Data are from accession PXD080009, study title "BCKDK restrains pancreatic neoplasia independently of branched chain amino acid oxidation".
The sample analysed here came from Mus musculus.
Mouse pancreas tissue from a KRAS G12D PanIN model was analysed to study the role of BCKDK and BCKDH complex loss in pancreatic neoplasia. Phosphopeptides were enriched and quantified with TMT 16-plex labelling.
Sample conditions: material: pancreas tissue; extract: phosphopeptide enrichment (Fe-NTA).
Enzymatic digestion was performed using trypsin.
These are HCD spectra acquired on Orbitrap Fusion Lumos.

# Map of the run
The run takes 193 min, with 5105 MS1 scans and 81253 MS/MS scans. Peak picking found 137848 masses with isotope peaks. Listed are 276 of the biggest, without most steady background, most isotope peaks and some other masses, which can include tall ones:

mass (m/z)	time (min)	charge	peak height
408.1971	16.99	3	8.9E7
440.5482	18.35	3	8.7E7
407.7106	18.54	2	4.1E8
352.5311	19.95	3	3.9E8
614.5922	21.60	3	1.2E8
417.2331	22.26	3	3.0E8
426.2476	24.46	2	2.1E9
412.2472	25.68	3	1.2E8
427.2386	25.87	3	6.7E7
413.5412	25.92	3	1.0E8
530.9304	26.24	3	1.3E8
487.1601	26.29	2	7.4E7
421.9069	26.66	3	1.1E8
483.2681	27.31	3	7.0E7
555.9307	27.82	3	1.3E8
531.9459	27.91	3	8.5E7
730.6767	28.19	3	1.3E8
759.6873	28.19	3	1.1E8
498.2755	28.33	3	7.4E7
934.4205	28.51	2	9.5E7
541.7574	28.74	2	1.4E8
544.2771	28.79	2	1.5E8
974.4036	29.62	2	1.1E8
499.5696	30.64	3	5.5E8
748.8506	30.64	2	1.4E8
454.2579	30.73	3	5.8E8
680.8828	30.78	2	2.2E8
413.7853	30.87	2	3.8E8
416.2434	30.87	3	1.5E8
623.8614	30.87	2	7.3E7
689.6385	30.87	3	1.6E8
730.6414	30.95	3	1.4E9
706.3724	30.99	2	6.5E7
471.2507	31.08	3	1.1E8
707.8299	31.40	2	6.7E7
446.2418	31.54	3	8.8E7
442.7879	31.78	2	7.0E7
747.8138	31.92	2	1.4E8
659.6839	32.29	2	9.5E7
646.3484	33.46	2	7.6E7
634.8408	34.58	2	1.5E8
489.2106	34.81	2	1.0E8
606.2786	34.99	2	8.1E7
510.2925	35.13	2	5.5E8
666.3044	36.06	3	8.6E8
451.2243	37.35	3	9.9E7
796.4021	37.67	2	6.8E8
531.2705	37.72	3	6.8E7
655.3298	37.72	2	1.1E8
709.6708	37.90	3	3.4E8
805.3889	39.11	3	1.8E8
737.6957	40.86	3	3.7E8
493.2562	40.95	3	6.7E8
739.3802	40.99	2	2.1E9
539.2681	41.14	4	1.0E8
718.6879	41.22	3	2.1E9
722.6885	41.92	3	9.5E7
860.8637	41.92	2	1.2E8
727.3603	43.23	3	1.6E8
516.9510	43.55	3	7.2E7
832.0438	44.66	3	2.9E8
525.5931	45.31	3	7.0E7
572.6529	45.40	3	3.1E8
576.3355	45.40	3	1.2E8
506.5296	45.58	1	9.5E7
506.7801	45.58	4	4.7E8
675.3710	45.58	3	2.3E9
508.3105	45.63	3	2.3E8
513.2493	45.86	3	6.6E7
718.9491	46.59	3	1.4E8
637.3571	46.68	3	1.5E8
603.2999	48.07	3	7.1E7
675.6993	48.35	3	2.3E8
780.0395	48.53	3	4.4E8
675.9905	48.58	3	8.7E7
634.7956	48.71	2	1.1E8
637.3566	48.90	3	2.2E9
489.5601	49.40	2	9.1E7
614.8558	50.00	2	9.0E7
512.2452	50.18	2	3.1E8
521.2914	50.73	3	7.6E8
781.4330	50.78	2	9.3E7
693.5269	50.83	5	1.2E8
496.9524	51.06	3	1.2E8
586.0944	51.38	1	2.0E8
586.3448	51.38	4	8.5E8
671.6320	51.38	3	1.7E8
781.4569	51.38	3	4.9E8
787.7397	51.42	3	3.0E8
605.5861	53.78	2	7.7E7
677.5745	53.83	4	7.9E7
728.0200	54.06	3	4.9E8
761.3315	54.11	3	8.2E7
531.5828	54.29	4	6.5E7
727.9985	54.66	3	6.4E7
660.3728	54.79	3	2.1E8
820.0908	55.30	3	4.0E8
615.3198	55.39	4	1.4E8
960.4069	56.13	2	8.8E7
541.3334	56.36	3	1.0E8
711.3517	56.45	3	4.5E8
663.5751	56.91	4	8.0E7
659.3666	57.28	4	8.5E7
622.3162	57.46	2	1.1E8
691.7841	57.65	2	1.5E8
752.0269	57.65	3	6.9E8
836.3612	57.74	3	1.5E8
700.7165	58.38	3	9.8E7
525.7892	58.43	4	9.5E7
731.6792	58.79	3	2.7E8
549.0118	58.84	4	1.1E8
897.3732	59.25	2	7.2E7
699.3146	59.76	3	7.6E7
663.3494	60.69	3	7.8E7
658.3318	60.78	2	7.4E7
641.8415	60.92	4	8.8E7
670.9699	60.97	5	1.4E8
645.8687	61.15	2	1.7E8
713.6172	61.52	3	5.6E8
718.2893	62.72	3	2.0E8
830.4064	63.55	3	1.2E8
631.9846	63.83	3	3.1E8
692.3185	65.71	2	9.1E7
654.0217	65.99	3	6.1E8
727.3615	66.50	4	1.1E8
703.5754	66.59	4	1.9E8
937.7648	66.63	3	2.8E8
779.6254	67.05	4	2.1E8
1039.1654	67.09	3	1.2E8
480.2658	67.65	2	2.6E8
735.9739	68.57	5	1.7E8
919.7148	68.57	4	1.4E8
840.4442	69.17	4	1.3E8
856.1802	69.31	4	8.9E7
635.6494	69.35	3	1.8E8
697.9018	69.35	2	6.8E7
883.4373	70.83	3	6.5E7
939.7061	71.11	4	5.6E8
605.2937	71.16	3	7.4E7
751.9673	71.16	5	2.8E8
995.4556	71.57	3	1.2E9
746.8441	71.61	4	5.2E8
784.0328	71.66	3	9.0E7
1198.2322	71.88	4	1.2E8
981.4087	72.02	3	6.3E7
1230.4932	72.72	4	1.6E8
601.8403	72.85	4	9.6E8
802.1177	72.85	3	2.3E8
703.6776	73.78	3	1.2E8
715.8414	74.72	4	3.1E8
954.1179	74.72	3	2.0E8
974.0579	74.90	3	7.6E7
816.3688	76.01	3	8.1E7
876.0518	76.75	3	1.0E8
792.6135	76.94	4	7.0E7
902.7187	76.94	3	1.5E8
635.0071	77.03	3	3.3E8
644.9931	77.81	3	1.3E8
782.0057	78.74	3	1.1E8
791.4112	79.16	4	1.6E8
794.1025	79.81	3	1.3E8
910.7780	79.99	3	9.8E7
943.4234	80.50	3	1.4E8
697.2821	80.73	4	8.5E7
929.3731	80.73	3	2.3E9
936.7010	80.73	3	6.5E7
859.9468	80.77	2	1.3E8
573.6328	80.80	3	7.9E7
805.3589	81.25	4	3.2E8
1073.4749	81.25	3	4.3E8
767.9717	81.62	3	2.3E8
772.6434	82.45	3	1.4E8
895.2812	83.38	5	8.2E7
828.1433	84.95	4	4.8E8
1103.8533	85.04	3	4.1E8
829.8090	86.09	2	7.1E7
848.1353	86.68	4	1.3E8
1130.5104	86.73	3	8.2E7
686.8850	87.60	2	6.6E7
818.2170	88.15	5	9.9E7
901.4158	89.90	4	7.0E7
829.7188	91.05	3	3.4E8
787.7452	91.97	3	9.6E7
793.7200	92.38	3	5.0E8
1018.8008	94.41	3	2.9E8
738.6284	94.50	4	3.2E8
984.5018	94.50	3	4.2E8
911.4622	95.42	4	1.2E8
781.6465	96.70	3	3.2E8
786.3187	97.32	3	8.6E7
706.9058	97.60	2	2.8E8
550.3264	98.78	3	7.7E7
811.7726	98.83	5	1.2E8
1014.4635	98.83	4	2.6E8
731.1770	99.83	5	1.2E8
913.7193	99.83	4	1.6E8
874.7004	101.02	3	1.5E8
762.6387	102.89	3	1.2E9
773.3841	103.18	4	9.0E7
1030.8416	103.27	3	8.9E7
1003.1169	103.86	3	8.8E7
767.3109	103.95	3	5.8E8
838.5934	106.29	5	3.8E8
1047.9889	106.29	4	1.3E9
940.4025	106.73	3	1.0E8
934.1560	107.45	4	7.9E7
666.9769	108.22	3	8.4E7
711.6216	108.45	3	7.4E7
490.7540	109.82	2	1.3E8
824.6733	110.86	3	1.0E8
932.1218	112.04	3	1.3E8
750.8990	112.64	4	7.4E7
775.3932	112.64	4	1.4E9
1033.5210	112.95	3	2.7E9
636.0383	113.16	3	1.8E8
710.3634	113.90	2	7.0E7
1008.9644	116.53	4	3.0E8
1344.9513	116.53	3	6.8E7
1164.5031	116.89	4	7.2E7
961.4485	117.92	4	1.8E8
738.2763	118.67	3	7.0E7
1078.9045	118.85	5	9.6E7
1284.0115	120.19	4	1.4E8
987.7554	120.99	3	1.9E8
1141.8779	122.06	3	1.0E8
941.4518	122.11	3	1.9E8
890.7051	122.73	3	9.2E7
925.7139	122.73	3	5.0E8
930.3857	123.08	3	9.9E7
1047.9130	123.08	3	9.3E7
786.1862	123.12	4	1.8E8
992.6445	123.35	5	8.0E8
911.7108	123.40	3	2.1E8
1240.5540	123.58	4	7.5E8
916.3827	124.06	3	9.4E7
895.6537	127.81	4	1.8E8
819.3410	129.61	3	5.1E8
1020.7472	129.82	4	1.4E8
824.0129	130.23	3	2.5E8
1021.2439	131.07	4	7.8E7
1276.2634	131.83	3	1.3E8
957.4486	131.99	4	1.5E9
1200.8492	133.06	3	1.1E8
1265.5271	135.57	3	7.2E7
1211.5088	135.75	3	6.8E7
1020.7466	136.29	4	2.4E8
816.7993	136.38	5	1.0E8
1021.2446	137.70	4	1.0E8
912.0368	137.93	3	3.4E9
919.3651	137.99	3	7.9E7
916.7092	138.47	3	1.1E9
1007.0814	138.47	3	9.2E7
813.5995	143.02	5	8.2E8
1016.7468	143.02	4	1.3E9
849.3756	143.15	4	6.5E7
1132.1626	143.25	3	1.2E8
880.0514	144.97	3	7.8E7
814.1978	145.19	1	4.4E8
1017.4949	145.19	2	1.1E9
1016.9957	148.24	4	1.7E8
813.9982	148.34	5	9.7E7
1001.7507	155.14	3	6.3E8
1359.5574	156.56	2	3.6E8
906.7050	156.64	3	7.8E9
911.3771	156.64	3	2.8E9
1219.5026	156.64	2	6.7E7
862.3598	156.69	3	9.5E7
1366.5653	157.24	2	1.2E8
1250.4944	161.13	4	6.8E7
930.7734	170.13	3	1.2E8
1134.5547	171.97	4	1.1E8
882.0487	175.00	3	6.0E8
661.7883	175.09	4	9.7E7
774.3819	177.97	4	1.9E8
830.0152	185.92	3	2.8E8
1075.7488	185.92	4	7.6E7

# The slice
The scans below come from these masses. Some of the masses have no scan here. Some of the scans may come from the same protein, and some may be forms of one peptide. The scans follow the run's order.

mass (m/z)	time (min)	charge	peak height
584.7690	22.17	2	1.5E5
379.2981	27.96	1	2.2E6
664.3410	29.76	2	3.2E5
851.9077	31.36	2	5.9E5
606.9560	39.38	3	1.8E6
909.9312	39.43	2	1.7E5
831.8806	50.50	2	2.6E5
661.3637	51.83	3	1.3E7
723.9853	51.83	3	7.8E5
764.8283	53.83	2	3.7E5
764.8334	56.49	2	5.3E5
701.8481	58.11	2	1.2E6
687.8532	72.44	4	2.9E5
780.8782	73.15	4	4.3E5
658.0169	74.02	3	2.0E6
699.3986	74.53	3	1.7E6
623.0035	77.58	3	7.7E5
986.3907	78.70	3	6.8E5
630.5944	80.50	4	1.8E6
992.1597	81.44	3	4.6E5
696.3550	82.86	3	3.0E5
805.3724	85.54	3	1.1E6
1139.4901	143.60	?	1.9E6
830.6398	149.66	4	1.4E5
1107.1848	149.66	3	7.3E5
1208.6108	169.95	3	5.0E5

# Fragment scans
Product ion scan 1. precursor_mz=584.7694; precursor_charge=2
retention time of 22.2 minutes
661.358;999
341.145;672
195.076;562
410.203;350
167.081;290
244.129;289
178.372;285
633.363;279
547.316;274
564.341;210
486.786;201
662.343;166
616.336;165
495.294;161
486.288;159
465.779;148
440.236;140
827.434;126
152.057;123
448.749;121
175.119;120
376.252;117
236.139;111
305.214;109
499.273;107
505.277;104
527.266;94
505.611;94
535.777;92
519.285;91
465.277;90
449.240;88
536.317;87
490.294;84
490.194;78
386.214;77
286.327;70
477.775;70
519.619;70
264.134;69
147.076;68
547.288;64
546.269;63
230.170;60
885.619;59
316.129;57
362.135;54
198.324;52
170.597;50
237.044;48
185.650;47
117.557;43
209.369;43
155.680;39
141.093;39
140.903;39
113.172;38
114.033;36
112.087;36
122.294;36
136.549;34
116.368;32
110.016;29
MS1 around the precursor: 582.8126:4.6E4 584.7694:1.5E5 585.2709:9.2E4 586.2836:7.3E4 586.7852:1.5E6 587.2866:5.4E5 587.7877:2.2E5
Peak annotations:
| m/z | ion |
|---|---|
| 147.08 | y1 |
| 244.13 | y2 |
| 305.21 | tag ion |
| 376.25 | b1 |
| 410.20 | y4-98 |
| 490.29 | b2 |
| 535.78 | parent-98(2+) |
| 547.32 | b3 |
| 633.36 | a4 |
| 661.36 | b4 |
| 827.43 | b6-98 |
Peptide call: [TMTpro]-ANGNPS[Phospho]PQ (secure)
Protein: Phospholipid transfer protein C2CD2L (C2cd2l, Q80X80)

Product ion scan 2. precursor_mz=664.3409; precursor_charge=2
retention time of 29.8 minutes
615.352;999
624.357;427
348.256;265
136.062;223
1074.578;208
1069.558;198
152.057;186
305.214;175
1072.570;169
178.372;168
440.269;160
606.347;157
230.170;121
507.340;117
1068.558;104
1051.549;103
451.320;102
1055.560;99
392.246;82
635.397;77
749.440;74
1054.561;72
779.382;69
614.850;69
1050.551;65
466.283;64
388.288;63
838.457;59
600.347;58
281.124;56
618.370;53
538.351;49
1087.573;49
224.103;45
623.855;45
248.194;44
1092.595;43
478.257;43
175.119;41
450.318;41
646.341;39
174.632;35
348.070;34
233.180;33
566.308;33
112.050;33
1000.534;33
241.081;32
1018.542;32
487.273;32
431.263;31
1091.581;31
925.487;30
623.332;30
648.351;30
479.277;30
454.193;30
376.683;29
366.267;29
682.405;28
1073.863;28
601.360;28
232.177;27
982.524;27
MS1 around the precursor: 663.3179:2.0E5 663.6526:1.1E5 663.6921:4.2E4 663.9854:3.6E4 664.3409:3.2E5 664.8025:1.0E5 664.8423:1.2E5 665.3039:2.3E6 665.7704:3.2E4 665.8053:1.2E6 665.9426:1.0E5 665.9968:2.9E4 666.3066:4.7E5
Peak annotations:
| m/z | ion |
|---|---|
| 305.21 | tag ion |
| 392.25 | b1 |
| 451.32 | y1 |
| 479.28 | b2 |
| 538.35 | y2 |
| 566.31 | b3 |
| 615.35 | parent-98(2+) |
| 623.33 | b4 |
| 779.38 | b6-98 |
| 838.46 | y6-98 |
Peptide call: [TMTpro]-SSSGS[Phospho]SK[TMTpro] (uncertain); or [TMTpro]-SSS[Phospho]GSSK[TMTpro] (outside chance)
Too few site-determining ions to place the modification firmly.
Protein: Protein canopy homolog 3 (Cnpy3, Q9DAU1) (or a close relative), if the peptide is right

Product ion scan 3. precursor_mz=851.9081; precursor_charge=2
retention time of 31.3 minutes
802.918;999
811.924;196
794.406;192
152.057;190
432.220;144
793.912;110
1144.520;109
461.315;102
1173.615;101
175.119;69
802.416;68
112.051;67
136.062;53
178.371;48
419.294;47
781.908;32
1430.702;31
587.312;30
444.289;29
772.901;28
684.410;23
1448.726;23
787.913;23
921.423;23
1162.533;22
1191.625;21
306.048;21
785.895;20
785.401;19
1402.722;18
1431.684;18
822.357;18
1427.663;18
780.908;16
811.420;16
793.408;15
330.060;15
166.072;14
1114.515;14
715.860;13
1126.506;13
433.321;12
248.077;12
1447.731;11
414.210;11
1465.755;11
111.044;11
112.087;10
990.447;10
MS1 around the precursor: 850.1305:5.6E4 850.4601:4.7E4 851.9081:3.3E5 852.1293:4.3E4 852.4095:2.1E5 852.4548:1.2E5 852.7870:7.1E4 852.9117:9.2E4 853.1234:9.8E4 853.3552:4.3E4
Peak annotations:
| m/z | ion |
|---|---|
| 112.09 | immonium R-17 |
| 175.12 | y1 |
| 414.21 | y3-18 |
| 432.22 | y3 |
| 433.32 | a1 |
| 461.32 | b1 |
| 587.31 | b9-98(2+) |
| 684.41 | b4-98 |
| 715.86 | b11-98(2+) |
| 802.92 | parent-98(2+) |
| 822.36 | y7 |
| 921.42 | y8 |
| 990.45 | y9-98 |
| 1144.52 | y11-98 |
| 1173.62 | b9-98 |
Peptide call: [TMTpro]-RPGS[Phospho]VSSTDQER (secure)
Protein: Probable E3 ubiquitin-protein ligase IRF2BPL (Irf2bpl, Q8K3X4)

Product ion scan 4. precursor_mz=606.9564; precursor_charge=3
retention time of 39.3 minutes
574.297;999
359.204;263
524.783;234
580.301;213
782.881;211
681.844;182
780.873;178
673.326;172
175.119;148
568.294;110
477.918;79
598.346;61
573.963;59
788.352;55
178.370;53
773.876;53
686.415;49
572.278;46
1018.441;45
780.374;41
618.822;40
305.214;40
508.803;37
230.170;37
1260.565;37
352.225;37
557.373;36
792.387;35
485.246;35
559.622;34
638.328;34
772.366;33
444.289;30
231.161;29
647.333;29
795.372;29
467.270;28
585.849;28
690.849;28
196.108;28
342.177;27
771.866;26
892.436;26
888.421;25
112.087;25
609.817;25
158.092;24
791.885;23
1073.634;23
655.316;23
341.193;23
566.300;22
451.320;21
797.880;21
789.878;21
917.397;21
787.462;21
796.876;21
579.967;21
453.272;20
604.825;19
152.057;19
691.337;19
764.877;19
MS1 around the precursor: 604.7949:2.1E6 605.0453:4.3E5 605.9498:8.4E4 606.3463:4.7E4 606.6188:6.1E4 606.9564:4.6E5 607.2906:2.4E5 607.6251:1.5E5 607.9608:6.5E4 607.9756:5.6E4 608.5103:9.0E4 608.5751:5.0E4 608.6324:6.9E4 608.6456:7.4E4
Peak annotations:
| m/z | ion |
|---|---|
| 112.09 | immonium R-17 |
| 158.09 | y1-17 |
| 175.12 | y1 |
| 231.16 | b1(2+) |
| 305.21 | tag ion |
| 341.19 | y3-18 |
| 342.18 | y3-17 |
| 352.23 | b3(2+) |
| 359.20 | y3 |
| 467.27 | b5(2+) |
| 485.25 | y5-98 |
| 524.78 | b6(2+) |
| 557.37 | b2-17 |
| 566.30 | b7-18(2+) |
| 572.28 | y6-98 |
| 574.30 | parent-98(3+) |
| 609.82 | b8-18(2+) |
| 618.82 | b8(2+) |
| 638.33 | b9-18(2+) |
| 647.33 | b9(2+) |
| 673.33 | y7-98 |
| 681.84 | b10-98(2+) |
| 686.42 | b3-17 |
| 787.46 | b4-17 |
| 788.35 | y8-98 |
| 917.40 | y9-98 |
| 1018.44 | y10-98 |
| 1260.57 | y12-98 |
Peptide call: [TMTpro]-RLETEDTSGS[Phospho]PSR (probable)
Protein: Lamin-B2 (Lmnb2, P21619)

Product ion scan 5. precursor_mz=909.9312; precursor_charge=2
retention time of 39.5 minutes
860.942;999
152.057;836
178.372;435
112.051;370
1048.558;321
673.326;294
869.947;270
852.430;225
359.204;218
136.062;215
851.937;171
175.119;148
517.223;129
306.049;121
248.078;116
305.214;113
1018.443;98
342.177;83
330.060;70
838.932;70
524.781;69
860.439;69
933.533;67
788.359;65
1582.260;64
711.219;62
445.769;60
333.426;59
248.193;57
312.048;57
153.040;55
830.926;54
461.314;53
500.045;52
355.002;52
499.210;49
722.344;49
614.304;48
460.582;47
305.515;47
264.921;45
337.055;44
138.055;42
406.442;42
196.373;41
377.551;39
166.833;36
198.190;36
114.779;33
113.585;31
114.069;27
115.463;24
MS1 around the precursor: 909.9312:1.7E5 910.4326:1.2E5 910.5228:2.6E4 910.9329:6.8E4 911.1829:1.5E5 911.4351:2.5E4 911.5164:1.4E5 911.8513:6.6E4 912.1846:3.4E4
Same neutral mass as scan 4, in a different charge state and at about the same time. The peaks in common include that scan's b6(2+), y1 and y3.
Peak annotations:
| m/z | ion |
|---|---|
| 175.12 | y1 |
| 305.21 | tag ion |
| 342.18 | y3-17 |
| 359.20 | y3 |
| 461.31 | b1 |
| 524.78 | b6(2+) |
| 673.33 | y7-98 |
| 788.36 | y8-98 |
| 860.94 | parent-98(2+) |
| 933.53 | b5 |
| 1018.44 | y10-98 |
| 1048.56 | b6 |
Peptide call: [TMTpro]-RLETEDTSGS[Phospho]PSR (favoured); or [TMTpro]-RLETEDTS[Phospho]GSPSR (outside chance); or [TMTpro]-RLETEDT[Phospho]SGSPSR (outside chance)
Too few site-determining ions to place the modification firmly.
Protein: Lamin-B2 (Lmnb2, P21619)

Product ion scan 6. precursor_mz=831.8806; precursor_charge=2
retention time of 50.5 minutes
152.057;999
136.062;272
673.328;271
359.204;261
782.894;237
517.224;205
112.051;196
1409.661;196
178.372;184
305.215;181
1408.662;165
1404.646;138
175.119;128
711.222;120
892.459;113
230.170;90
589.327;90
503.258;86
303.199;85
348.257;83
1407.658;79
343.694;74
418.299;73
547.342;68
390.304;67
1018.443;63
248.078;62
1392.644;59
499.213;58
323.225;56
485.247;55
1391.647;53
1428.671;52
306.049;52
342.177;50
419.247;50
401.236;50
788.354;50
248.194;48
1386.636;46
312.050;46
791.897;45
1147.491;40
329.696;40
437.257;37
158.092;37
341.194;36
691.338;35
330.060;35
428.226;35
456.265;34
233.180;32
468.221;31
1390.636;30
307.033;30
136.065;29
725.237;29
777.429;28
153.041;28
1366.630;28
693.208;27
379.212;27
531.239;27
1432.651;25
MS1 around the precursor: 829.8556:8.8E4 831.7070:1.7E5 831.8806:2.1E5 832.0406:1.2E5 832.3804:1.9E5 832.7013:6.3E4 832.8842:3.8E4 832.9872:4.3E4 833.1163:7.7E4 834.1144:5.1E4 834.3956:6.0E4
Peak annotations:
| m/z | ion |
|---|---|
| 158.09 | y1-17 |
| 175.12 | y1 |
| 305.22 | tag ion |
| 341.19 | y3-18 |
| 342.18 | y3-17 |
| 359.20 | y3 |
| 390.30 | a1 |
| 418.30 | b1 |
| 428.23 | y4-98 |
| 485.25 | y5-98 |
| 547.34 | b2 |
| 673.33 | y7-98 |
| 777.43 | b4 |
| 782.89 | parent-98(2+) |
| 788.35 | y8-98 |
| 892.46 | b5 |
| 1018.44 | y10-98 |
| 1147.49 | y11-98 |
Peptide call: [TMTpro]-LETEDTSGS[Phospho]PSR (probable); or [TMTpro]-LETEDTS[Phospho]GSPSR (outside chance)
Too few site-determining ions to place the modification firmly.
Protein: Lamin-B2 (Lmnb2, P21619)

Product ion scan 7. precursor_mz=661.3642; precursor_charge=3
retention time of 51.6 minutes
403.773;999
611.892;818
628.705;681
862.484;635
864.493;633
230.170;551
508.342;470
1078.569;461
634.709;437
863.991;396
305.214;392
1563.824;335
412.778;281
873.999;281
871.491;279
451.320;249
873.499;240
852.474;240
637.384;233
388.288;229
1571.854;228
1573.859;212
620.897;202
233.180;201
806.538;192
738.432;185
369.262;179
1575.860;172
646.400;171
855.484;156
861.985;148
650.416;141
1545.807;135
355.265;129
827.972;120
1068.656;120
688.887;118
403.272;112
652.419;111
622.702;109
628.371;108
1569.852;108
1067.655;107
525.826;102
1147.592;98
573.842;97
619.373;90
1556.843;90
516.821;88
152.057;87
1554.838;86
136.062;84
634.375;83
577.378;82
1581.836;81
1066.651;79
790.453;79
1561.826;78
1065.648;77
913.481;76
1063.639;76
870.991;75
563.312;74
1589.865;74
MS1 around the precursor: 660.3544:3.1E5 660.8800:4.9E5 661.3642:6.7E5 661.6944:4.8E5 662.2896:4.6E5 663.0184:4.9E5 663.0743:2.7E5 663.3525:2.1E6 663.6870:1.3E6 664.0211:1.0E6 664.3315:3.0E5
Peak annotations:
| m/z | ion |
|---|---|
| 305.21 | tag ion |
| 369.26 | b1(2+) |
| 403.77 | b2-98(2+) |
| 451.32 | y1 |
| 508.34 | y2 |
| 516.82 | b4-98(2+) |
| 573.84 | b5-98(2+) |
| 619.37 | y3-18 |
| 628.71 | parent-98(3+) |
| 637.38 | y3 |
| 688.89 | b7-98(2+) |
| 738.43 | y4 |
| 806.54 | b2-98 |
| 852.47 | y5 |
| 1078.57 | y7 |
| 1147.59 | y8-98 |
Peptide call: [TMTpro]-K[TMTpro]S[Phospho]PENTEGK[TMTpro] (secure)
Protein: High mobility group nucleosome-binding domain-containing protein 3 (Hmgn3, Q9DCB1)

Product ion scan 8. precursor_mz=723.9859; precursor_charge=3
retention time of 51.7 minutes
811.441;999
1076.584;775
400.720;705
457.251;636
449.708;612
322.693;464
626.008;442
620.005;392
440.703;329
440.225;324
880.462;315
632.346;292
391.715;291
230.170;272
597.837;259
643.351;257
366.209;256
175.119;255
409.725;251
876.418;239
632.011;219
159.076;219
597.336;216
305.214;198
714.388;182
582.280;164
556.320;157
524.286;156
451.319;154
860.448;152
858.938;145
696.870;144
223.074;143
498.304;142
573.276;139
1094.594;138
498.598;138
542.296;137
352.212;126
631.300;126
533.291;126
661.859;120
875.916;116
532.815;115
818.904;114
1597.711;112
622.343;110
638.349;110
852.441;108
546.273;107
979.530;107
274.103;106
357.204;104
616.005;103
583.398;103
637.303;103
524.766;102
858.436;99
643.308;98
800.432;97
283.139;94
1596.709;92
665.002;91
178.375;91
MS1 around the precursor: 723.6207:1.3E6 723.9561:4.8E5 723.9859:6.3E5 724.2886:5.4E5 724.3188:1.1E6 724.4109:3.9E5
Peak annotations:
| m/z | ion |
|---|---|
| 175.12 | y1 |
| 283.14 | PGQ internal |
| 305.21 | tag ion |
| 322.69 | b3-98(2+) |
| 366.21 | b4-98(2+) |
| 440.23 | y4-17 |
| 449.71 | b5-98(2+) |
| 457.25 | y4 |
| 556.32 | y5 |
| 643.35 | y6 |
| 714.39 | y7 |
| 811.44 | y8 |
| 880.46 | y9-98 |
| 979.53 | y10-98 |
| 1076.58 | y11-98 |
Peptide call: [TMTpro]-RNS[Phospho]SS[Phospho]PVS[Phospho]PASVPGQR (probable); or [TMTpro]-RNSS[Phospho]S[Phospho]PVS[Phospho]PASVPGQR (outside chance)
Too few site-determining ions to place the modification firmly.
Protein: Probable E3 ubiquitin-protein ligase IRF2BPL (Irf2bpl, Q8K3X4)

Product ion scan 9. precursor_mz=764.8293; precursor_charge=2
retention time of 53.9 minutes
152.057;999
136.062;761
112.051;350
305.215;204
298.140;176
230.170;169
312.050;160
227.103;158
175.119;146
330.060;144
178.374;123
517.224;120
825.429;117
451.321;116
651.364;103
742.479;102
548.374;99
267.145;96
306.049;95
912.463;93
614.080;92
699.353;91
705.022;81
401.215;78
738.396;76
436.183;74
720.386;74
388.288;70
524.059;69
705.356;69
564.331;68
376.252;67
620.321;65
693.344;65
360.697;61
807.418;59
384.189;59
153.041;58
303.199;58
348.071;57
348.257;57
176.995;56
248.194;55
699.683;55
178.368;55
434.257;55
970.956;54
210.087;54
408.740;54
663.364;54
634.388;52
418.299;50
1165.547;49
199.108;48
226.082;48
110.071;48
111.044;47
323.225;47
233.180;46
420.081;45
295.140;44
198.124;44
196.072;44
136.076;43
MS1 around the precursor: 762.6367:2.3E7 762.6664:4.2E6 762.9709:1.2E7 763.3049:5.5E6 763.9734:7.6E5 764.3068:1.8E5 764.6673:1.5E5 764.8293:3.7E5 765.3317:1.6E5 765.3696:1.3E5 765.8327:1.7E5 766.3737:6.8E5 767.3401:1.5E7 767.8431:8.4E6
Peak annotations:
| m/z | ion |
|---|---|
| 305.22 | tag ion |
| 348.26 | a1 |
| 376.25 | b1 |
| 564.33 | b3 |
| 651.36 | b4 |
| 720.39 | b5-18 |
| 738.40 | b5 |
| 807.42 | b6-18 |
| 825.43 | b6 |
| 912.46 | b7 |
Peptide call: [TMTpro]-ATSSSSSS[Phospho]SGVGM (uncertain); or [TMTpro]-ATSSSSSSS[Phospho]GVGM (outside chance)
Too few site-determining ions to place the modification firmly.
Protein: Lamin-B2 (Lmnb2, P21619), if the peptide is right

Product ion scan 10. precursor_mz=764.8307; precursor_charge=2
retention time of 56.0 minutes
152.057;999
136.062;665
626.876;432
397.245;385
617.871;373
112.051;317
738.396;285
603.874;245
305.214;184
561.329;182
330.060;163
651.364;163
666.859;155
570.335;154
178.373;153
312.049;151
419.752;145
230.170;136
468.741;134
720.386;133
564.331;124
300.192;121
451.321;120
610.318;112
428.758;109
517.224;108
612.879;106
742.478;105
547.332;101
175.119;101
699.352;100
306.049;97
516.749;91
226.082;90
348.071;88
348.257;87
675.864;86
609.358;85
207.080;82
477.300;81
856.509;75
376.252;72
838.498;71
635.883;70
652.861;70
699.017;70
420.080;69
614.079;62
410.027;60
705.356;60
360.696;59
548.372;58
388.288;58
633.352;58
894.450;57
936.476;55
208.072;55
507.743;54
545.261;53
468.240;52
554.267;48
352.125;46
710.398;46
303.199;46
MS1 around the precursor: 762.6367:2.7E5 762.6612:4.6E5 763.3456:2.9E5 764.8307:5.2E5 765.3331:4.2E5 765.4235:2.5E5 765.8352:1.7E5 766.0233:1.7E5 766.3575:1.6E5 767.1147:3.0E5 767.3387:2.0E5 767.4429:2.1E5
Peak annotations:
| m/z | ion |
|---|---|
| 207.08 | y2 |
| 305.21 | tag ion |
| 348.26 | a1 |
| 376.25 | b1 |
| 477.30 | b2 |
| 564.33 | b3 |
| 633.35 | b4-18 |
| 651.36 | b4 |
| 710.40 | a5 |
| 720.39 | b5-18 |
| 738.40 | b5 |
| 894.45 | b7-98 |
Peptide call: [TMTpro]-ATSSSS[Phospho]SSSGVGM (outside chance); or [TMTpro]-ATSSSSS[Phospho]SSGVGM (outside chance); or [TMTpro]-ATSSSSSSS[Phospho]GVGM (outside chance); or [TMTpro]-ATSSSSSS[Phospho]SGVGM (outside chance)
Too few site-determining ions to place the modification firmly.
Protein: Lamin-B2 (Lmnb2, P21619), if the peptide is right

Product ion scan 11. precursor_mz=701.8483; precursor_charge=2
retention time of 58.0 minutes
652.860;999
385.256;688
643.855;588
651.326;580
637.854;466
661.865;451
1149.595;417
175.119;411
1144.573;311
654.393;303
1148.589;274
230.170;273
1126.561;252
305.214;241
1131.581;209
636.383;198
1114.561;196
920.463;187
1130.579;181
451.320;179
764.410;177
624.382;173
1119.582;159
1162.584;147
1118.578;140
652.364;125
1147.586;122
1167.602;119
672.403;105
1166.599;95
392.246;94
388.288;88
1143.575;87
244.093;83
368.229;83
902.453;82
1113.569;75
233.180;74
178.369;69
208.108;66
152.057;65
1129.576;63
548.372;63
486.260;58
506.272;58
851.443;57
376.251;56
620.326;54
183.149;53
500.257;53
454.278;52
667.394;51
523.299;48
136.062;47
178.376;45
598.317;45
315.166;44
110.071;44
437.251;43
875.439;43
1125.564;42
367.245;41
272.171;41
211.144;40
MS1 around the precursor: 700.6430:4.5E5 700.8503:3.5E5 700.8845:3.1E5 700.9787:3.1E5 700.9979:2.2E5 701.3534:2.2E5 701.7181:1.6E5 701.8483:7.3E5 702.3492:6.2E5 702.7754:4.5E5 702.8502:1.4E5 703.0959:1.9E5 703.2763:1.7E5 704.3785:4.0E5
Peak annotations:
| m/z | ion |
|---|---|
| 175.12 | y1 |
| 305.21 | tag ion |
| 367.25 | y3-18 |
| 368.23 | y3-17 |
| 385.26 | y3 |
| 392.25 | b1 |
| 454.28 | y4-98 |
| 651.33 | b4 |
| 652.86 | parent-98(2+) |
| 654.39 | y6-98 |
| 764.41 | b5 |
| 851.44 | b6 |
| 920.46 | b7-98 |
Peptide call: [TMTpro]-SSGDLSS[Phospho]PIR (secure)
Protein: Scavenger receptor class F member 1 (Scarf1, Q5ND28)

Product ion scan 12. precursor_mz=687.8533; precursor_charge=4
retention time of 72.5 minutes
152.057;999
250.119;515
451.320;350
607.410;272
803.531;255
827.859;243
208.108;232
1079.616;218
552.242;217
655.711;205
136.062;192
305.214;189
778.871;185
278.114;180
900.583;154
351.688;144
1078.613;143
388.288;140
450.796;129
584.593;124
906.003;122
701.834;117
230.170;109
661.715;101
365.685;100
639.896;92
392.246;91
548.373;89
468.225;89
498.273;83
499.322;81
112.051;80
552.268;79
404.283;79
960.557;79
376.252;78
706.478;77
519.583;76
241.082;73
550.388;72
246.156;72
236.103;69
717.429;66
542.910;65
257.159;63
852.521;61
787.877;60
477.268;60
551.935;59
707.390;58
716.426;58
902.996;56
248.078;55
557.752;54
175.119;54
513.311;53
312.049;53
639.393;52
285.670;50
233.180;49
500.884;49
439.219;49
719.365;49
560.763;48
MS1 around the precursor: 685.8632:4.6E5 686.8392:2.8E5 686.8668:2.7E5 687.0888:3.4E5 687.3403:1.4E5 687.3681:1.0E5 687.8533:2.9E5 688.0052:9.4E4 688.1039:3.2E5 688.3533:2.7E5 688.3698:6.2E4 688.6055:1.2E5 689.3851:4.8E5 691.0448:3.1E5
Peak annotations:
| m/z | ion |
|---|---|
| 257.16 | b2(2+) |
| 285.67 | b3(2+) |
| 305.21 | tag ion |
| 365.69 | b4(2+) |
| 376.25 | b1 |
| 439.22 | b5(2+) |
| 450.80 | y6(2+) |
| 451.32 | y1 |
| 499.32 | y7(2+) |
| 500.88 | b10(3+) |
| 513.31 | b2 |
| 550.39 | y2 |
| 552.24 | b12(3+) |
| 560.76 | b7(2+) |
| 584.59 | b13(3+) |
| 607.41 | y3 |
| 701.83 | b10-98(2+) |
| 706.48 | y4 |
| 778.87 | b12-98(2+) |
| 803.53 | y5 |
| 827.86 | b12(2+) |
| 900.58 | y6 |
Peptide call: [TMTpro]-AHGC[Carbamidomethyl]FQDGRS[Phospho]PGPPPPVGVK[TMTpro] (secure)
Protein: Probable E3 ubiquitin-protein ligase IRF2BPL (Irf2bpl, Q8K3X4)

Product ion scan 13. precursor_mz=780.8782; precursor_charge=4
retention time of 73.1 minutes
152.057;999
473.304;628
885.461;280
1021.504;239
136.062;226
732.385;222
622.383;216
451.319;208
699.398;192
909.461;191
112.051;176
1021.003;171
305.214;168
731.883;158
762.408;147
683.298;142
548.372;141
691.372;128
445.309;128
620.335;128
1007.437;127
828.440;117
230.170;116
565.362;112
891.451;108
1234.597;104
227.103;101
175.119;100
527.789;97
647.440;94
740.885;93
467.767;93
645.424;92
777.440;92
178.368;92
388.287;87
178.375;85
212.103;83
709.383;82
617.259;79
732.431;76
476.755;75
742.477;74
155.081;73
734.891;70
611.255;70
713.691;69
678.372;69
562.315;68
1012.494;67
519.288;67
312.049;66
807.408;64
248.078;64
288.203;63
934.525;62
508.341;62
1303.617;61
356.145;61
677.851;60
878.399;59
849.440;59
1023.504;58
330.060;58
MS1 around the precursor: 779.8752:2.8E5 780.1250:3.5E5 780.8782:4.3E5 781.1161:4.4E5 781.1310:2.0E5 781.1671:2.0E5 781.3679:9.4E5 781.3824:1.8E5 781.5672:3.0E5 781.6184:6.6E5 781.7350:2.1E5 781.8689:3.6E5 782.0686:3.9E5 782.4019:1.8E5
Peak annotations:
| m/z | ion |
|---|---|
| 175.12 | y1 |
| 305.21 | tag ion |
| 356.15 | PEE internal |
| 445.31 | a2 |
| 473.30 | b2 |
| 519.29 | y5 |
| 620.34 | y6 |
| 691.37 | y7 |
| 699.40 | b4 |
| 762.41 | y8 |
| 828.44 | b5 |
| 849.44 | y9 |
| 885.46 | b6 |
| 1021.00 | y20-98(2+) |
| 1021.50 | y20-98(2+) isotope |
| 1023.50 | y11 |
| 1234.60 | y13 |
| 1303.62 | y14-98 |
Peptide call: [TMTpro]-PAPEEGPPELNRQS[Phospho]PNSSSAATSVASR (secure)
Protein: Probable E3 ubiquitin-protein ligase IRF2BPL (Irf2bpl, Q8K3X4)

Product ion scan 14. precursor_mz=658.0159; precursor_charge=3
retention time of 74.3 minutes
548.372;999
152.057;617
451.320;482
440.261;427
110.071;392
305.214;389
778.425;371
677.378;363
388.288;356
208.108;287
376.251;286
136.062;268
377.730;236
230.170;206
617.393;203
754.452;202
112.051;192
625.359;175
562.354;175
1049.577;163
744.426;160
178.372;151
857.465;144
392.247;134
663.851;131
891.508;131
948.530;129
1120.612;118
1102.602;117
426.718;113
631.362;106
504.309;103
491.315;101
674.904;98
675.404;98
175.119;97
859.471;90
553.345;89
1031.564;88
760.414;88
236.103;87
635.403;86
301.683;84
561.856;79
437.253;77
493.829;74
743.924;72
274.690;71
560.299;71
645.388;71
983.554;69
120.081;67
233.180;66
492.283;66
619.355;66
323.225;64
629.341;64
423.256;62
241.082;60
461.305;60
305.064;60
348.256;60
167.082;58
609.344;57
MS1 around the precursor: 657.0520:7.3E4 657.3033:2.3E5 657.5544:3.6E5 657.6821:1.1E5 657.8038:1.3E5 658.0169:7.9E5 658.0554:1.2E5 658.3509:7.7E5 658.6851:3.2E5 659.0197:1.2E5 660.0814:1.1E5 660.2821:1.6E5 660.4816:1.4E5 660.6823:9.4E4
Peak annotations:
| m/z | ion |
|---|---|
| 110.07 | immonium H |
| 274.69 | y2(2+) |
| 305.06 | HS[Phospho] internal |
| 305.21 | tag ion |
| 377.73 | y4-98(2+) |
| 392.25 | b1 |
| 426.72 | y4(2+) |
| 451.32 | y1 |
| 491.32 | b2 |
| 492.28 | y7-98(2+) |
| 548.37 | y2 |
| 562.35 | b3 |
| 617.39 | y3-98 |
| 625.36 | parent-98(3+) |
| 629.34 | b10(2+) |
| 663.85 | b11-98(2+) |
| 677.38 | b4 |
| 754.45 | y4-98 |
| 760.41 | b5-18 |
| 778.43 | b5 |
| 891.51 | b6 |
| 948.53 | b7 |
| 983.55 | y7-98 |
| 1031.56 | b8-18 |
| 1049.58 | b8 |
| 1102.60 | b9-18 |
| 1120.61 | b9 |
Peptide call: [TMTpro]-SVADTLGTAHS[Phospho]PK[TMTpro] (secure)
Protein: Probable E3 ubiquitin-protein ligase IRF2BPL (Irf2bpl, Q8K3X4)

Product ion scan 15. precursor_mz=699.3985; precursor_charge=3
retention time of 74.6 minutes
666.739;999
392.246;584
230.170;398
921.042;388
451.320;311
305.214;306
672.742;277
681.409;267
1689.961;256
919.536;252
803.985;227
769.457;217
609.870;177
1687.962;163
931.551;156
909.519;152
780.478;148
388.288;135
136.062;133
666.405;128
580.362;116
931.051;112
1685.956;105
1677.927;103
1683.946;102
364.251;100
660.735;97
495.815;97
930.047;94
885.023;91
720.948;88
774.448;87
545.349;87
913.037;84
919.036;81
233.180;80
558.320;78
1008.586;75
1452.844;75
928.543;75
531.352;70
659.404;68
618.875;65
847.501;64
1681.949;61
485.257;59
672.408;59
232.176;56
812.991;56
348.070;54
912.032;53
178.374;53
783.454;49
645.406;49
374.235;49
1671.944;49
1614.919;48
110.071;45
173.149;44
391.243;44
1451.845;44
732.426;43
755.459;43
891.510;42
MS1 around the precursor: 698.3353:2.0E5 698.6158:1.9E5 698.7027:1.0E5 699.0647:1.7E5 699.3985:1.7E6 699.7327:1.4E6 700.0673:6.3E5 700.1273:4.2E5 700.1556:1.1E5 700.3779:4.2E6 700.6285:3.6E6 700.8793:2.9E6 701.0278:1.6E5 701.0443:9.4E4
Peak annotations:
| m/z | ion |
|---|---|
| 305.21 | tag ion |
| 364.25 | a1 |
| 392.25 | b1 |
| 451.32 | y1 |
| 495.82 | b4-98(2+) |
| 545.35 | b5-98(2+) |
| 558.32 | b3-98 |
| 580.36 | y2 |
| 609.87 | b6-98(2+) |
| 659.40 | b7-98(2+) |
| 666.74 | parent-98(3+) |
| 681.41 | y3 |
| 720.95 | y7(2+) |
| 755.46 | y8-98(2+) |
| 774.45 | b9-98(2+) |
| 780.48 | y4 |
| 803.99 | y9-98(2+) |
| 891.51 | y5-18 |
| 909.52 | y5 |
| 1008.59 | y6 |
Peptide call: [TMTpro]-SPS[Phospho]K[TMTpro]VEVTEK[TMTpro] (secure)
Protein: Phospholipid transfer protein C2CD2L (C2cd2l, Q80X80)

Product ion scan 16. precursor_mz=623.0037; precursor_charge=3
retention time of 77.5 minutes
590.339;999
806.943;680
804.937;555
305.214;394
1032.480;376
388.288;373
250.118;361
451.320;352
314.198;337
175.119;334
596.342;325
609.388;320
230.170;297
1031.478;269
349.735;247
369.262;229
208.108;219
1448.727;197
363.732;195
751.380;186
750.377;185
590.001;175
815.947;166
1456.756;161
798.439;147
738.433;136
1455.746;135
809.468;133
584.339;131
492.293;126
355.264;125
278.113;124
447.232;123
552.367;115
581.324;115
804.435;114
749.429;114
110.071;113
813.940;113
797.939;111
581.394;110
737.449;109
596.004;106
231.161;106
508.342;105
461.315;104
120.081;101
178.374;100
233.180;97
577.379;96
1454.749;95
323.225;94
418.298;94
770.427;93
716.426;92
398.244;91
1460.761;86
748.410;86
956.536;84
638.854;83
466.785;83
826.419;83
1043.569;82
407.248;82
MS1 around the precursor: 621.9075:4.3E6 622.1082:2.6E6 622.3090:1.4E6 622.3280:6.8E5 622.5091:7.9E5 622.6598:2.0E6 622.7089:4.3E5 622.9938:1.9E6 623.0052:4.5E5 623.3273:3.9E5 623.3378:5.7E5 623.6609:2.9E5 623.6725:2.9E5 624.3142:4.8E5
Peak annotations:
| m/z | ion |
|---|---|
| 120.08 | immonium F |
| 231.16 | b1(2+) |
| 305.21 | tag ion |
| 314.20 | b3-98(2+) |
| 363.73 | b4-98(2+) |
| 407.25 | b5-98(2+) |
| 447.23 | b5-18(2+) |
| 451.32 | y1 |
| 461.32 | b1 |
| 552.37 | y2 |
| 590.34 | parent-98(3+) |
| 609.39 | y3 |
| 738.43 | y4 |
| 809.47 | y5 |
| 956.54 | y6 |
| 1043.57 | y7 |
Peptide call: [TMTpro]-RPS[Phospho]VSFAEGTK[TMTpro] (secure)
Protein: Scavenger receptor class F member 1 (Scarf1, Q5ND28)

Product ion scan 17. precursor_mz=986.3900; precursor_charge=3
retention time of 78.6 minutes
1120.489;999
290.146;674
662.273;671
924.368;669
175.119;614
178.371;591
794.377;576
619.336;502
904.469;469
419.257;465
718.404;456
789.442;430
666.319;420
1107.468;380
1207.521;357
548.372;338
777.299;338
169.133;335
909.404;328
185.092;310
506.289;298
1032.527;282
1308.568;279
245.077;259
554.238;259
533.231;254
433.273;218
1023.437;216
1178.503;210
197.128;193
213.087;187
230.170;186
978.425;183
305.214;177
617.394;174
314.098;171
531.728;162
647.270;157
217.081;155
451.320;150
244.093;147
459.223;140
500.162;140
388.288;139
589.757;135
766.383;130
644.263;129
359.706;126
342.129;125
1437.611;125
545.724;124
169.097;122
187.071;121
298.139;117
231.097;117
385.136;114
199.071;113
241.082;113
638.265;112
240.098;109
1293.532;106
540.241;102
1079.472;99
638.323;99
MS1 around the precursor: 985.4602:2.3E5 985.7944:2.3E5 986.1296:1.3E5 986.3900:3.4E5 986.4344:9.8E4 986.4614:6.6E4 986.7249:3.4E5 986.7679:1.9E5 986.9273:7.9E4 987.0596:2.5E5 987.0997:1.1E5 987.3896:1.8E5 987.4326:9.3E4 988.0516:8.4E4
Peak annotations:
| m/z | ion |
|---|---|
| 169.13 | PV-28 internal |
| 175.12 | y1 |
| 185.09 | SP internal |
| 187.07 | AD internal |
| 197.13 | PV internal |
| 213.09 | ET-18 internal |
| 217.08 | DE-28 internal |
| 231.10 | ET internal |
| 244.09 | QD internal |
| 245.08 | DE internal |
| 290.15 | y2 |
| 305.21 | tag ion |
| 419.26 | b1 |
| 459.22 | PVFD internal |
| 506.29 | b2 |
| 533.23 | y4 |
| 638.32 | a3 |
| 644.26 | y5-18 |
| 662.27 | y5 |
| 666.32 | b3 |
| 766.38 | a4 |
| 777.30 | y6 |
| 794.38 | b4 |
| 909.40 | b5 |
| 924.37 | y7 |
| 978.43 | b6-98 |
| 1023.44 | y8 |
| 1107.47 | b7-98 |
| 1120.49 | y9 |
| 1178.50 | b8-98 |
| 1207.52 | y10 |
| 1293.53 | b9-98 |
| 1308.57 | y11 |
| 1437.61 | y12 |
Peptide call: [TMTpro]-NSC[Carbamidomethyl]QDS[Phospho]EADEETSPVFDEQDDR (secure)
Protein: Poly(ADP-ribose) glycohydrolase (Parg, O88622)

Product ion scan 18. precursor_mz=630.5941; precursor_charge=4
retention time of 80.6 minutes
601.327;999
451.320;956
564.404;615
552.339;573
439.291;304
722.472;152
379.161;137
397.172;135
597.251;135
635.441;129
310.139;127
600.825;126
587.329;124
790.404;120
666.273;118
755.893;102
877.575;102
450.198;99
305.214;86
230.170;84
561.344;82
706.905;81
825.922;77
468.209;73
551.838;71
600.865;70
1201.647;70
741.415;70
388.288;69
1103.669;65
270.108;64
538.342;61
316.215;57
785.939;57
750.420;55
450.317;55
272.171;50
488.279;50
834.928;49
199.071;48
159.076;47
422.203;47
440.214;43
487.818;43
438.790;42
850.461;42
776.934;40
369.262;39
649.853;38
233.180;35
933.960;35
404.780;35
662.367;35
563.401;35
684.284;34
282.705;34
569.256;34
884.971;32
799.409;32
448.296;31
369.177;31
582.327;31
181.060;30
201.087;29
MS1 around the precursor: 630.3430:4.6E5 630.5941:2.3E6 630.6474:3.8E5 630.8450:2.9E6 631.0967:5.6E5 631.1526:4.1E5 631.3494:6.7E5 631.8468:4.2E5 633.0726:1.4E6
Peak annotations:
| m/z | ion |
|---|---|
| 159.08 | SA internal |
| 201.09 | AE internal |
| 282.71 | y2(2+) |
| 305.21 | tag ion |
| 310.14 | PPD internal |
| 369.26 | b1(2+) |
| 397.17 | PPDS internal |
| 404.78 | b2(2+) |
| 439.29 | b3-98(2+) |
| 451.32 | y1 |
| 468.21 | PPDSA internal |
| 487.82 | b4-98(2+) |
| 488.28 | b3(2+) |
| 552.34 | b5-98(2+) |
| 564.40 | y2 |
| 597.25 | PPDSAE internal |
| 600.87 | b6-98(2+) |
| 601.33 | b5(2+) |
| 635.44 | y3 |
| 649.85 | b6(2+) |
| 706.91 | b8-98(2+) |
| 722.47 | y4 |
| 750.42 | b9-98(2+) |
| 755.89 | b8(2+) |
| 785.94 | b10-98(2+) |
| 790.40 | b9-18(2+) |
| 799.41 | b9(2+) |
| 825.92 | b10-18(2+) |
| 834.93 | b10(2+) |
| 850.46 | b11-98(2+) |
| 877.58 | b3-98 |
| 933.96 | b12-18(2+) |
| 1103.67 | b5-98 |
| 1201.65 | b5 |
Peptide call: [TMTpro]-K[TMTpro]AS[Phospho]PEPPDSAESALK[TMTpro] (secure)
Protein: Probable E3 ubiquitin-protein ligase IRF2BPL (Irf2bpl, Q8K3X4)

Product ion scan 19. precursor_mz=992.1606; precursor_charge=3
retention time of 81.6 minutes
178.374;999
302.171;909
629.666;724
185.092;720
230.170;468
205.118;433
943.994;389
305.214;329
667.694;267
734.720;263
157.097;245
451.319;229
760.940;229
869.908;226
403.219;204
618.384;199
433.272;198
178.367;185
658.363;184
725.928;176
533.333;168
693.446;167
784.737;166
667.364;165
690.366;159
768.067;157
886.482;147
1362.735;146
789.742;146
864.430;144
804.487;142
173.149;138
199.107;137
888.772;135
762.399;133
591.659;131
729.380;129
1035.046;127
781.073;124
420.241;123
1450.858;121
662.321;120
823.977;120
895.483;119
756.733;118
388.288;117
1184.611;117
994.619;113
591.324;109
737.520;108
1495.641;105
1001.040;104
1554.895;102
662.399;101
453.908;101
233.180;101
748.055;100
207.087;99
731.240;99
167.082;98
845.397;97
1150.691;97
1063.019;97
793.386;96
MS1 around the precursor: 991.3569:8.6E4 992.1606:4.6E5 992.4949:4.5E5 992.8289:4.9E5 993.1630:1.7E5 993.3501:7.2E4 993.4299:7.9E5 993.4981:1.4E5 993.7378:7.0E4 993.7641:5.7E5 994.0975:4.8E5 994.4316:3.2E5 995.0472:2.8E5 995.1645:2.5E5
Peak annotations:
| m/z | ion |
|---|---|
| 205.12 | y2 |
| 302.17 | y3 |
| 305.21 | tag ion |
| 403.22 | y4 |
| 433.27 | b1 |
| 533.33 | b4(2+) |
| 618.38 | b6(2+) |
| 725.93 | b8(2+) |
| 886.48 | b11-98(2+) |
| 943.99 | b12-98(2+) |
| 994.62 | b3 |
| 1450.86 | b8 |
Peptide call: [TMTpro]-QK[TMTpro]EAGLSQS[Phospho]HDDLSNTTATPSV (favoured); or [TMTpro]-QK[TMTpro]EAGLS[Phospho]QSHDDLSNTTATPSV (outside chance)
Too few site-determining ions to place the modification firmly.
Protein: Phospholipid transfer protein C2CD2L (C2cd2l, Q80X80), if the peptide is right

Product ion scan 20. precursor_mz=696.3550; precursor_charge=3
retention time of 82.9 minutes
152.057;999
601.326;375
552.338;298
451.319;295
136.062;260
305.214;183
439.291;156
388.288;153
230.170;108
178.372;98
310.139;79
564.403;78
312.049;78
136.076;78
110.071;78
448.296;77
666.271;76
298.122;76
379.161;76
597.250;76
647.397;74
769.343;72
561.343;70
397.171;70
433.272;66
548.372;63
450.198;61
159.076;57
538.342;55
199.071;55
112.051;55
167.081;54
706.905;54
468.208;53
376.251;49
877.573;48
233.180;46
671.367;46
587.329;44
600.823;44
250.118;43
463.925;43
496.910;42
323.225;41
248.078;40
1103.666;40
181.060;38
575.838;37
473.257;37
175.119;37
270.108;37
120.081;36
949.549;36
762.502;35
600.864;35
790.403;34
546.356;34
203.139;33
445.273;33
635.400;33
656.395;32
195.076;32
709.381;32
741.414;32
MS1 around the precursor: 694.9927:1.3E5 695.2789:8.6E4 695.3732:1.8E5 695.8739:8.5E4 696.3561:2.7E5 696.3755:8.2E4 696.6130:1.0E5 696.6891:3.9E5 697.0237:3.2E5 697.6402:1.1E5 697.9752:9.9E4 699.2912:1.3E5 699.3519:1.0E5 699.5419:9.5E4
Peak annotations:
| m/z | ion |
|---|---|
| 203.14 | y2 |
| 305.21 | tag ion |
| 439.29 | b3-98(2+) |
| 552.34 | b5-98(2+) |
| 600.86 | b6-98(2+) |
| 601.33 | b5(2+) |
| 706.91 | b8-98(2+) |
| 790.40 | b9-18(2+) |
| 877.57 | b3-98 |
| 1103.67 | b5-98 |
Peptide call: [TMTpro]-K[TMTpro]AS[Phospho]PEPPDSAESAL (probable)
Protein: Probable E3 ubiquitin-protein ligase IRF2BPL (Irf2bpl, Q8K3X4)

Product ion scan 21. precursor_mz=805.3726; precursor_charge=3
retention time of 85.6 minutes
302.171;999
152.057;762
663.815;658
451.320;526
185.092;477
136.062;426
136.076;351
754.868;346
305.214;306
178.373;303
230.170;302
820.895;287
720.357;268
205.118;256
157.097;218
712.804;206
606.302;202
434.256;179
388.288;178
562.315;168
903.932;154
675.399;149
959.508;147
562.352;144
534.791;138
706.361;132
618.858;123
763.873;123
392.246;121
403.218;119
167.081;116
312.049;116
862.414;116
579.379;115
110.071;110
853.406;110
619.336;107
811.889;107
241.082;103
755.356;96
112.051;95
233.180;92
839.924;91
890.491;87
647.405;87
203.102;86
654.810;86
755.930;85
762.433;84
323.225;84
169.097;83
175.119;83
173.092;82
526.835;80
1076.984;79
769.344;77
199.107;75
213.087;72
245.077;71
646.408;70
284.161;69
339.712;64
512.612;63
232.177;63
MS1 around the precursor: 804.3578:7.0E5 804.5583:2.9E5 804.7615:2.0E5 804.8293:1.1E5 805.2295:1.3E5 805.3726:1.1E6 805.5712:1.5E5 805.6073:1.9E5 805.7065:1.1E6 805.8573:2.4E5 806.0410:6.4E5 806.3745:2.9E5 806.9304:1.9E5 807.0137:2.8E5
Peak annotations:
| m/z | ion |
|---|---|
| 110.07 | immonium H |
| 205.12 | y2 |
| 284.16 | y3-18 |
| 302.17 | y3 |
| 305.21 | tag ion |
| 403.22 | y4 |
| 434.26 | b1 |
| 562.32 | b3 |
| 606.30 | b9-98(2+) |
| 647.41 | a4 |
| 663.82 | b10-98(2+) |
| 675.40 | b4 |
| 712.80 | b10(2+) |
| 720.36 | b11-98(2+) |
| 762.43 | b5 |
| 763.87 | b12-98(2+) |
| 769.34 | b11(2+) |
| 820.90 | b13-98(2+) |
| 890.49 | b6 |
| 959.51 | b7-98 |
Peptide call: [TMTpro]-EAGLSQS[Phospho]HDDLSNTTATPSV (secure)
Protein: Phospholipid transfer protein C2CD2L (C2cd2l, Q80X80)

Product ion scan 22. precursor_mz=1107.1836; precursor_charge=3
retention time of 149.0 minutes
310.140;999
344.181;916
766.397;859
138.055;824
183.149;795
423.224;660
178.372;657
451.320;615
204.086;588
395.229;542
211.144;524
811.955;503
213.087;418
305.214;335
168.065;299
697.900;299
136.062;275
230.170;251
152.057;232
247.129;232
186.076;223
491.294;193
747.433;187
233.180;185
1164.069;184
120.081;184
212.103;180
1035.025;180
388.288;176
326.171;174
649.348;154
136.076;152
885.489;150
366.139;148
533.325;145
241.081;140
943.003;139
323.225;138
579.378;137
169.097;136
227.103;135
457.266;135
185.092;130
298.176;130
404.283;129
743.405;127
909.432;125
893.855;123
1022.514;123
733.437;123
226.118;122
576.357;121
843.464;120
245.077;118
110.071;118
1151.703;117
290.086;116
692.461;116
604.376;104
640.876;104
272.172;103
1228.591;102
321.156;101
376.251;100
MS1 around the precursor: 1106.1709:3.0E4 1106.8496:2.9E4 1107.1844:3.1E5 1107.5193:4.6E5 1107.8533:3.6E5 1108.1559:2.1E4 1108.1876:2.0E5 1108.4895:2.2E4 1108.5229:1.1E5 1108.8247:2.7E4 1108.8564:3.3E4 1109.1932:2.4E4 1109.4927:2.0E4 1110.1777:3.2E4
Peak annotations:
| m/z | ion |
|---|---|
| 120.08 | immonium F |
| 247.13 | y2 |
| 305.21 | tag ion |
| 310.14 | PPD internal |
| 326.17 | y3-18 |
| 344.18 | y3 |
| 423.22 | PPDL internal |
| 457.27 | y4 |
| 491.29 | b1 |
| 576.36 | b4(2+) |
| 604.38 | b2 |
| 640.88 | b5(2+) |
| 697.90 | b6(2+) |
| 747.43 | b7(2+) |
| 766.40 | y7 |
| 811.96 | b8(2+) |
| 885.49 | b9(2+) |
| 943.00 | b10(2+) |
| 1035.03 | b12-98(2+) |
| 1151.70 | b4 |
| 1164.07 | b14-98(2+) |
| 1228.59 | b15-98(2+) |
Peptide call: [TMTpro]-WIK[TMTpro]DENVEFDS[Phospho]DEEEPPDLPLD (secure)
Protein: Sodium channel modifier 1 (Scnm1, Q8K136)

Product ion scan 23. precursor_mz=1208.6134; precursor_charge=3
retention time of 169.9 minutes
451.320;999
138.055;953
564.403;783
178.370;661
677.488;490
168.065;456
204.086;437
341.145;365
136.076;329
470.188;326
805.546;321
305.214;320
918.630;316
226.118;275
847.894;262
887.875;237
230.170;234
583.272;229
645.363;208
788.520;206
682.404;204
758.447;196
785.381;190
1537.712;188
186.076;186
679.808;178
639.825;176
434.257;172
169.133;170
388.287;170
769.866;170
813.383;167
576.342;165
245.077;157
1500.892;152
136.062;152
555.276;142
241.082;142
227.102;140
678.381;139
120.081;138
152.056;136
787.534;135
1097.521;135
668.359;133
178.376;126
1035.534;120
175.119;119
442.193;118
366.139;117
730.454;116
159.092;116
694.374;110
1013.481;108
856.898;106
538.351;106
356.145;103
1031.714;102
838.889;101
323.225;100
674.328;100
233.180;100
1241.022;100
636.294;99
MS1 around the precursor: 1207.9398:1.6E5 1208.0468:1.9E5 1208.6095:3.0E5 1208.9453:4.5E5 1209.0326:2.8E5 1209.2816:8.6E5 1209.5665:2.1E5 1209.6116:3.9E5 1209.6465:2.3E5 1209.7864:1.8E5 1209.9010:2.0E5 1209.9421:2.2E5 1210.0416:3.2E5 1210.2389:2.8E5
Peak annotations:
| m/z | ion |
|---|---|
| 305.21 | tag ion |
| 341.15 | PQD internal |
| 451.32 | y1 |
| 470.19 | EPQD internal |
| 564.40 | y2 |
| 576.34 | b2 |
| 583.27 | PQDEL internal |
| 639.83 | b9-98(2+) |
| 645.36 | b3-18 |
| 677.49 | y3 |
| 679.81 | b9-18(2+) |
| 758.45 | b4-18 |
| 769.87 | b11-98(2+) |
| 787.53 | y4-18 |
| 788.52 | y4-17 |
| 805.55 | y4 |
| 813.38 | b12-98(2+) |
| 856.90 | b13-98(2+) |
| 918.63 | y5 |
| 1013.48 | b16-98(2+) |
| 1031.71 | y6 |
| 1500.89 | y10 |
Peptide call: [TMTpro]-RDSIC[Carbamidomethyl]SSVS[Phospho]MESSLAEPQDELLQILK[TMTpro] (uncertain); or [TMTpro]-RDS[Phospho]IC[Carbamidomethyl]SSVSMESSLAEPQDELLQILK[TMTpro] (outside chance); or [TMTpro]-RDSIC[Carbamidomethyl]SS[Phospho]VSMESSLAEPQDELLQILK[TMTpro] (outside chance); or [TMTpro]-RDSIC[Carbamidomethyl]S[Phospho]SVSMESSLAEPQDELLQILK[TMTpro] (outside chance)
Too few site-determining ions to place the modification firmly.
Protein: Golgin subfamily A member 3 (Golga3, P55937)

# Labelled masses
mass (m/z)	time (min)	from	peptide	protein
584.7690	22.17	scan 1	[TMTpro]-ANGNPS[Phospho]PQ	C2cd2l
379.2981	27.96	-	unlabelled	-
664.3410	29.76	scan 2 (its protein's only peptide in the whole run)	[TMTpro]-SSSGS[Phospho]SK[TMTpro] (uncertain)	Cnpy3 (or a close relative), if the peptide is right (rests on one peptide)
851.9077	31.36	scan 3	[TMTpro]-RPGS[Phospho]VSSTDQER	Irf2bpl
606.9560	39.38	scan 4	[TMTpro]-RLETEDTSGS[Phospho]PSR	Lmnb2
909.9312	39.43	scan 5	[TMTpro]-RLETEDTSGS[Phospho]PSR (site uncertain)	Lmnb2
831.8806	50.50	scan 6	[TMTpro]-LETEDTSGS[Phospho]PSR (site uncertain)	Lmnb2
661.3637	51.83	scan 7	[TMTpro]-K[TMTpro]S[Phospho]PENTEGK[TMTpro]	Hmgn3
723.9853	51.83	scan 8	[TMTpro]-RNS[Phospho]SS[Phospho]PVS[Phospho]PASVPGQR (site uncertain)	Irf2bpl
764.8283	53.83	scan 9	[TMTpro]-ATSSSSSS[Phospho]SGVGM (only a guess)	Lmnb2, if the peptide is right
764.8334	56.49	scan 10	[TMTpro]-ATSSSS[Phospho]SSSGVGM (only a guess)	Lmnb2, if the peptide is right
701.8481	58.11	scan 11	[TMTpro]-SSGDLSS[Phospho]PIR	Scarf1
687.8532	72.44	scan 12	[TMTpro]-AHGC[Carbamidomethyl]FQDGRS[Phospho]PGPPPPVGVK[TMTpro]	Irf2bpl
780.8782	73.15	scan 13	[TMTpro]-PAPEEGPPELNRQS[Phospho]PNSSSAATSVASR	Irf2bpl
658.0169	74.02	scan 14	[TMTpro]-SVADTLGTAHS[Phospho]PK[TMTpro]	Irf2bpl
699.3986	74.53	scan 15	[TMTpro]-SPS[Phospho]K[TMTpro]VEVTEK[TMTpro]	C2cd2l
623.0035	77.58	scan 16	[TMTpro]-RPS[Phospho]VSFAEGTK[TMTpro]	Scarf1
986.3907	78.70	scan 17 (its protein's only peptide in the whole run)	[TMTpro]-NSC[Carbamidomethyl]QDS[Phospho]EADEETSPVFDEQDDR	Parg (rests on one peptide)
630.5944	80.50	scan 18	[TMTpro]-K[TMTpro]AS[Phospho]PEPPDSAESALK[TMTpro]	Irf2bpl
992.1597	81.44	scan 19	[TMTpro]-QK[TMTpro]EAGLSQS[Phospho]HDDLSNTTATPSV (uncertain)	C2cd2l, if the peptide is right
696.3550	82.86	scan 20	[TMTpro]-K[TMTpro]AS[Phospho]PEPPDSAESAL	Irf2bpl
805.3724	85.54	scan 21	[TMTpro]-EAGLSQS[Phospho]HDDLSNTTATPSV	C2cd2l
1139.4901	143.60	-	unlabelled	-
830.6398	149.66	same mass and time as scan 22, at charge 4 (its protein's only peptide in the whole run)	[TMTpro]-WIK[TMTpro]DENVEFDS[Phospho]DEEEPPDLPLD	Scnm1 (rests on one peptide)
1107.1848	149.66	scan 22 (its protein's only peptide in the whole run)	[TMTpro]-WIK[TMTpro]DENVEFDS[Phospho]DEEEPPDLPLD	Scnm1 (rests on one peptide)
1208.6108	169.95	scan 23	[TMTpro]-RDSIC[Carbamidomethyl]SSVS[Phospho]MESSLAEPQDELLQILK[TMTpro] (site uncertain)	Golga3

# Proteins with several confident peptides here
- Scans 1, 15 and 21: 3 peptides of Phospholipid transfer protein C2CD2L (C2cd2l, Q80X80). These scans cover residues 468-477, 656-675 and 698-705 of its 706 residues. Scan 19 may belong here too.
- Scans 3, 8, 12, 13, 14, 18 and 20: 7 peptides of Probable E3 ubiquitin-protein ligase IRF2BPL (Irf2bpl, Q8K3X4). These scans cover residues 60-79, 182-208, 310-321, 524-538, 608-620 and 634-649 of its 775 residues.
- Scans 4, 5 and 6: 2 peptides of Lamin-B2 (Lmnb2, P21619). These scans cover residues 418-430 of its 596 residues. Scans 9 and 10 may belong here too.
- Scans 11 and 16: 2 peptides of Scavenger receptor class F member 1 (Scarf1, Q5ND28). These scans cover residues 588-598 and 606-615 of its 820 residues.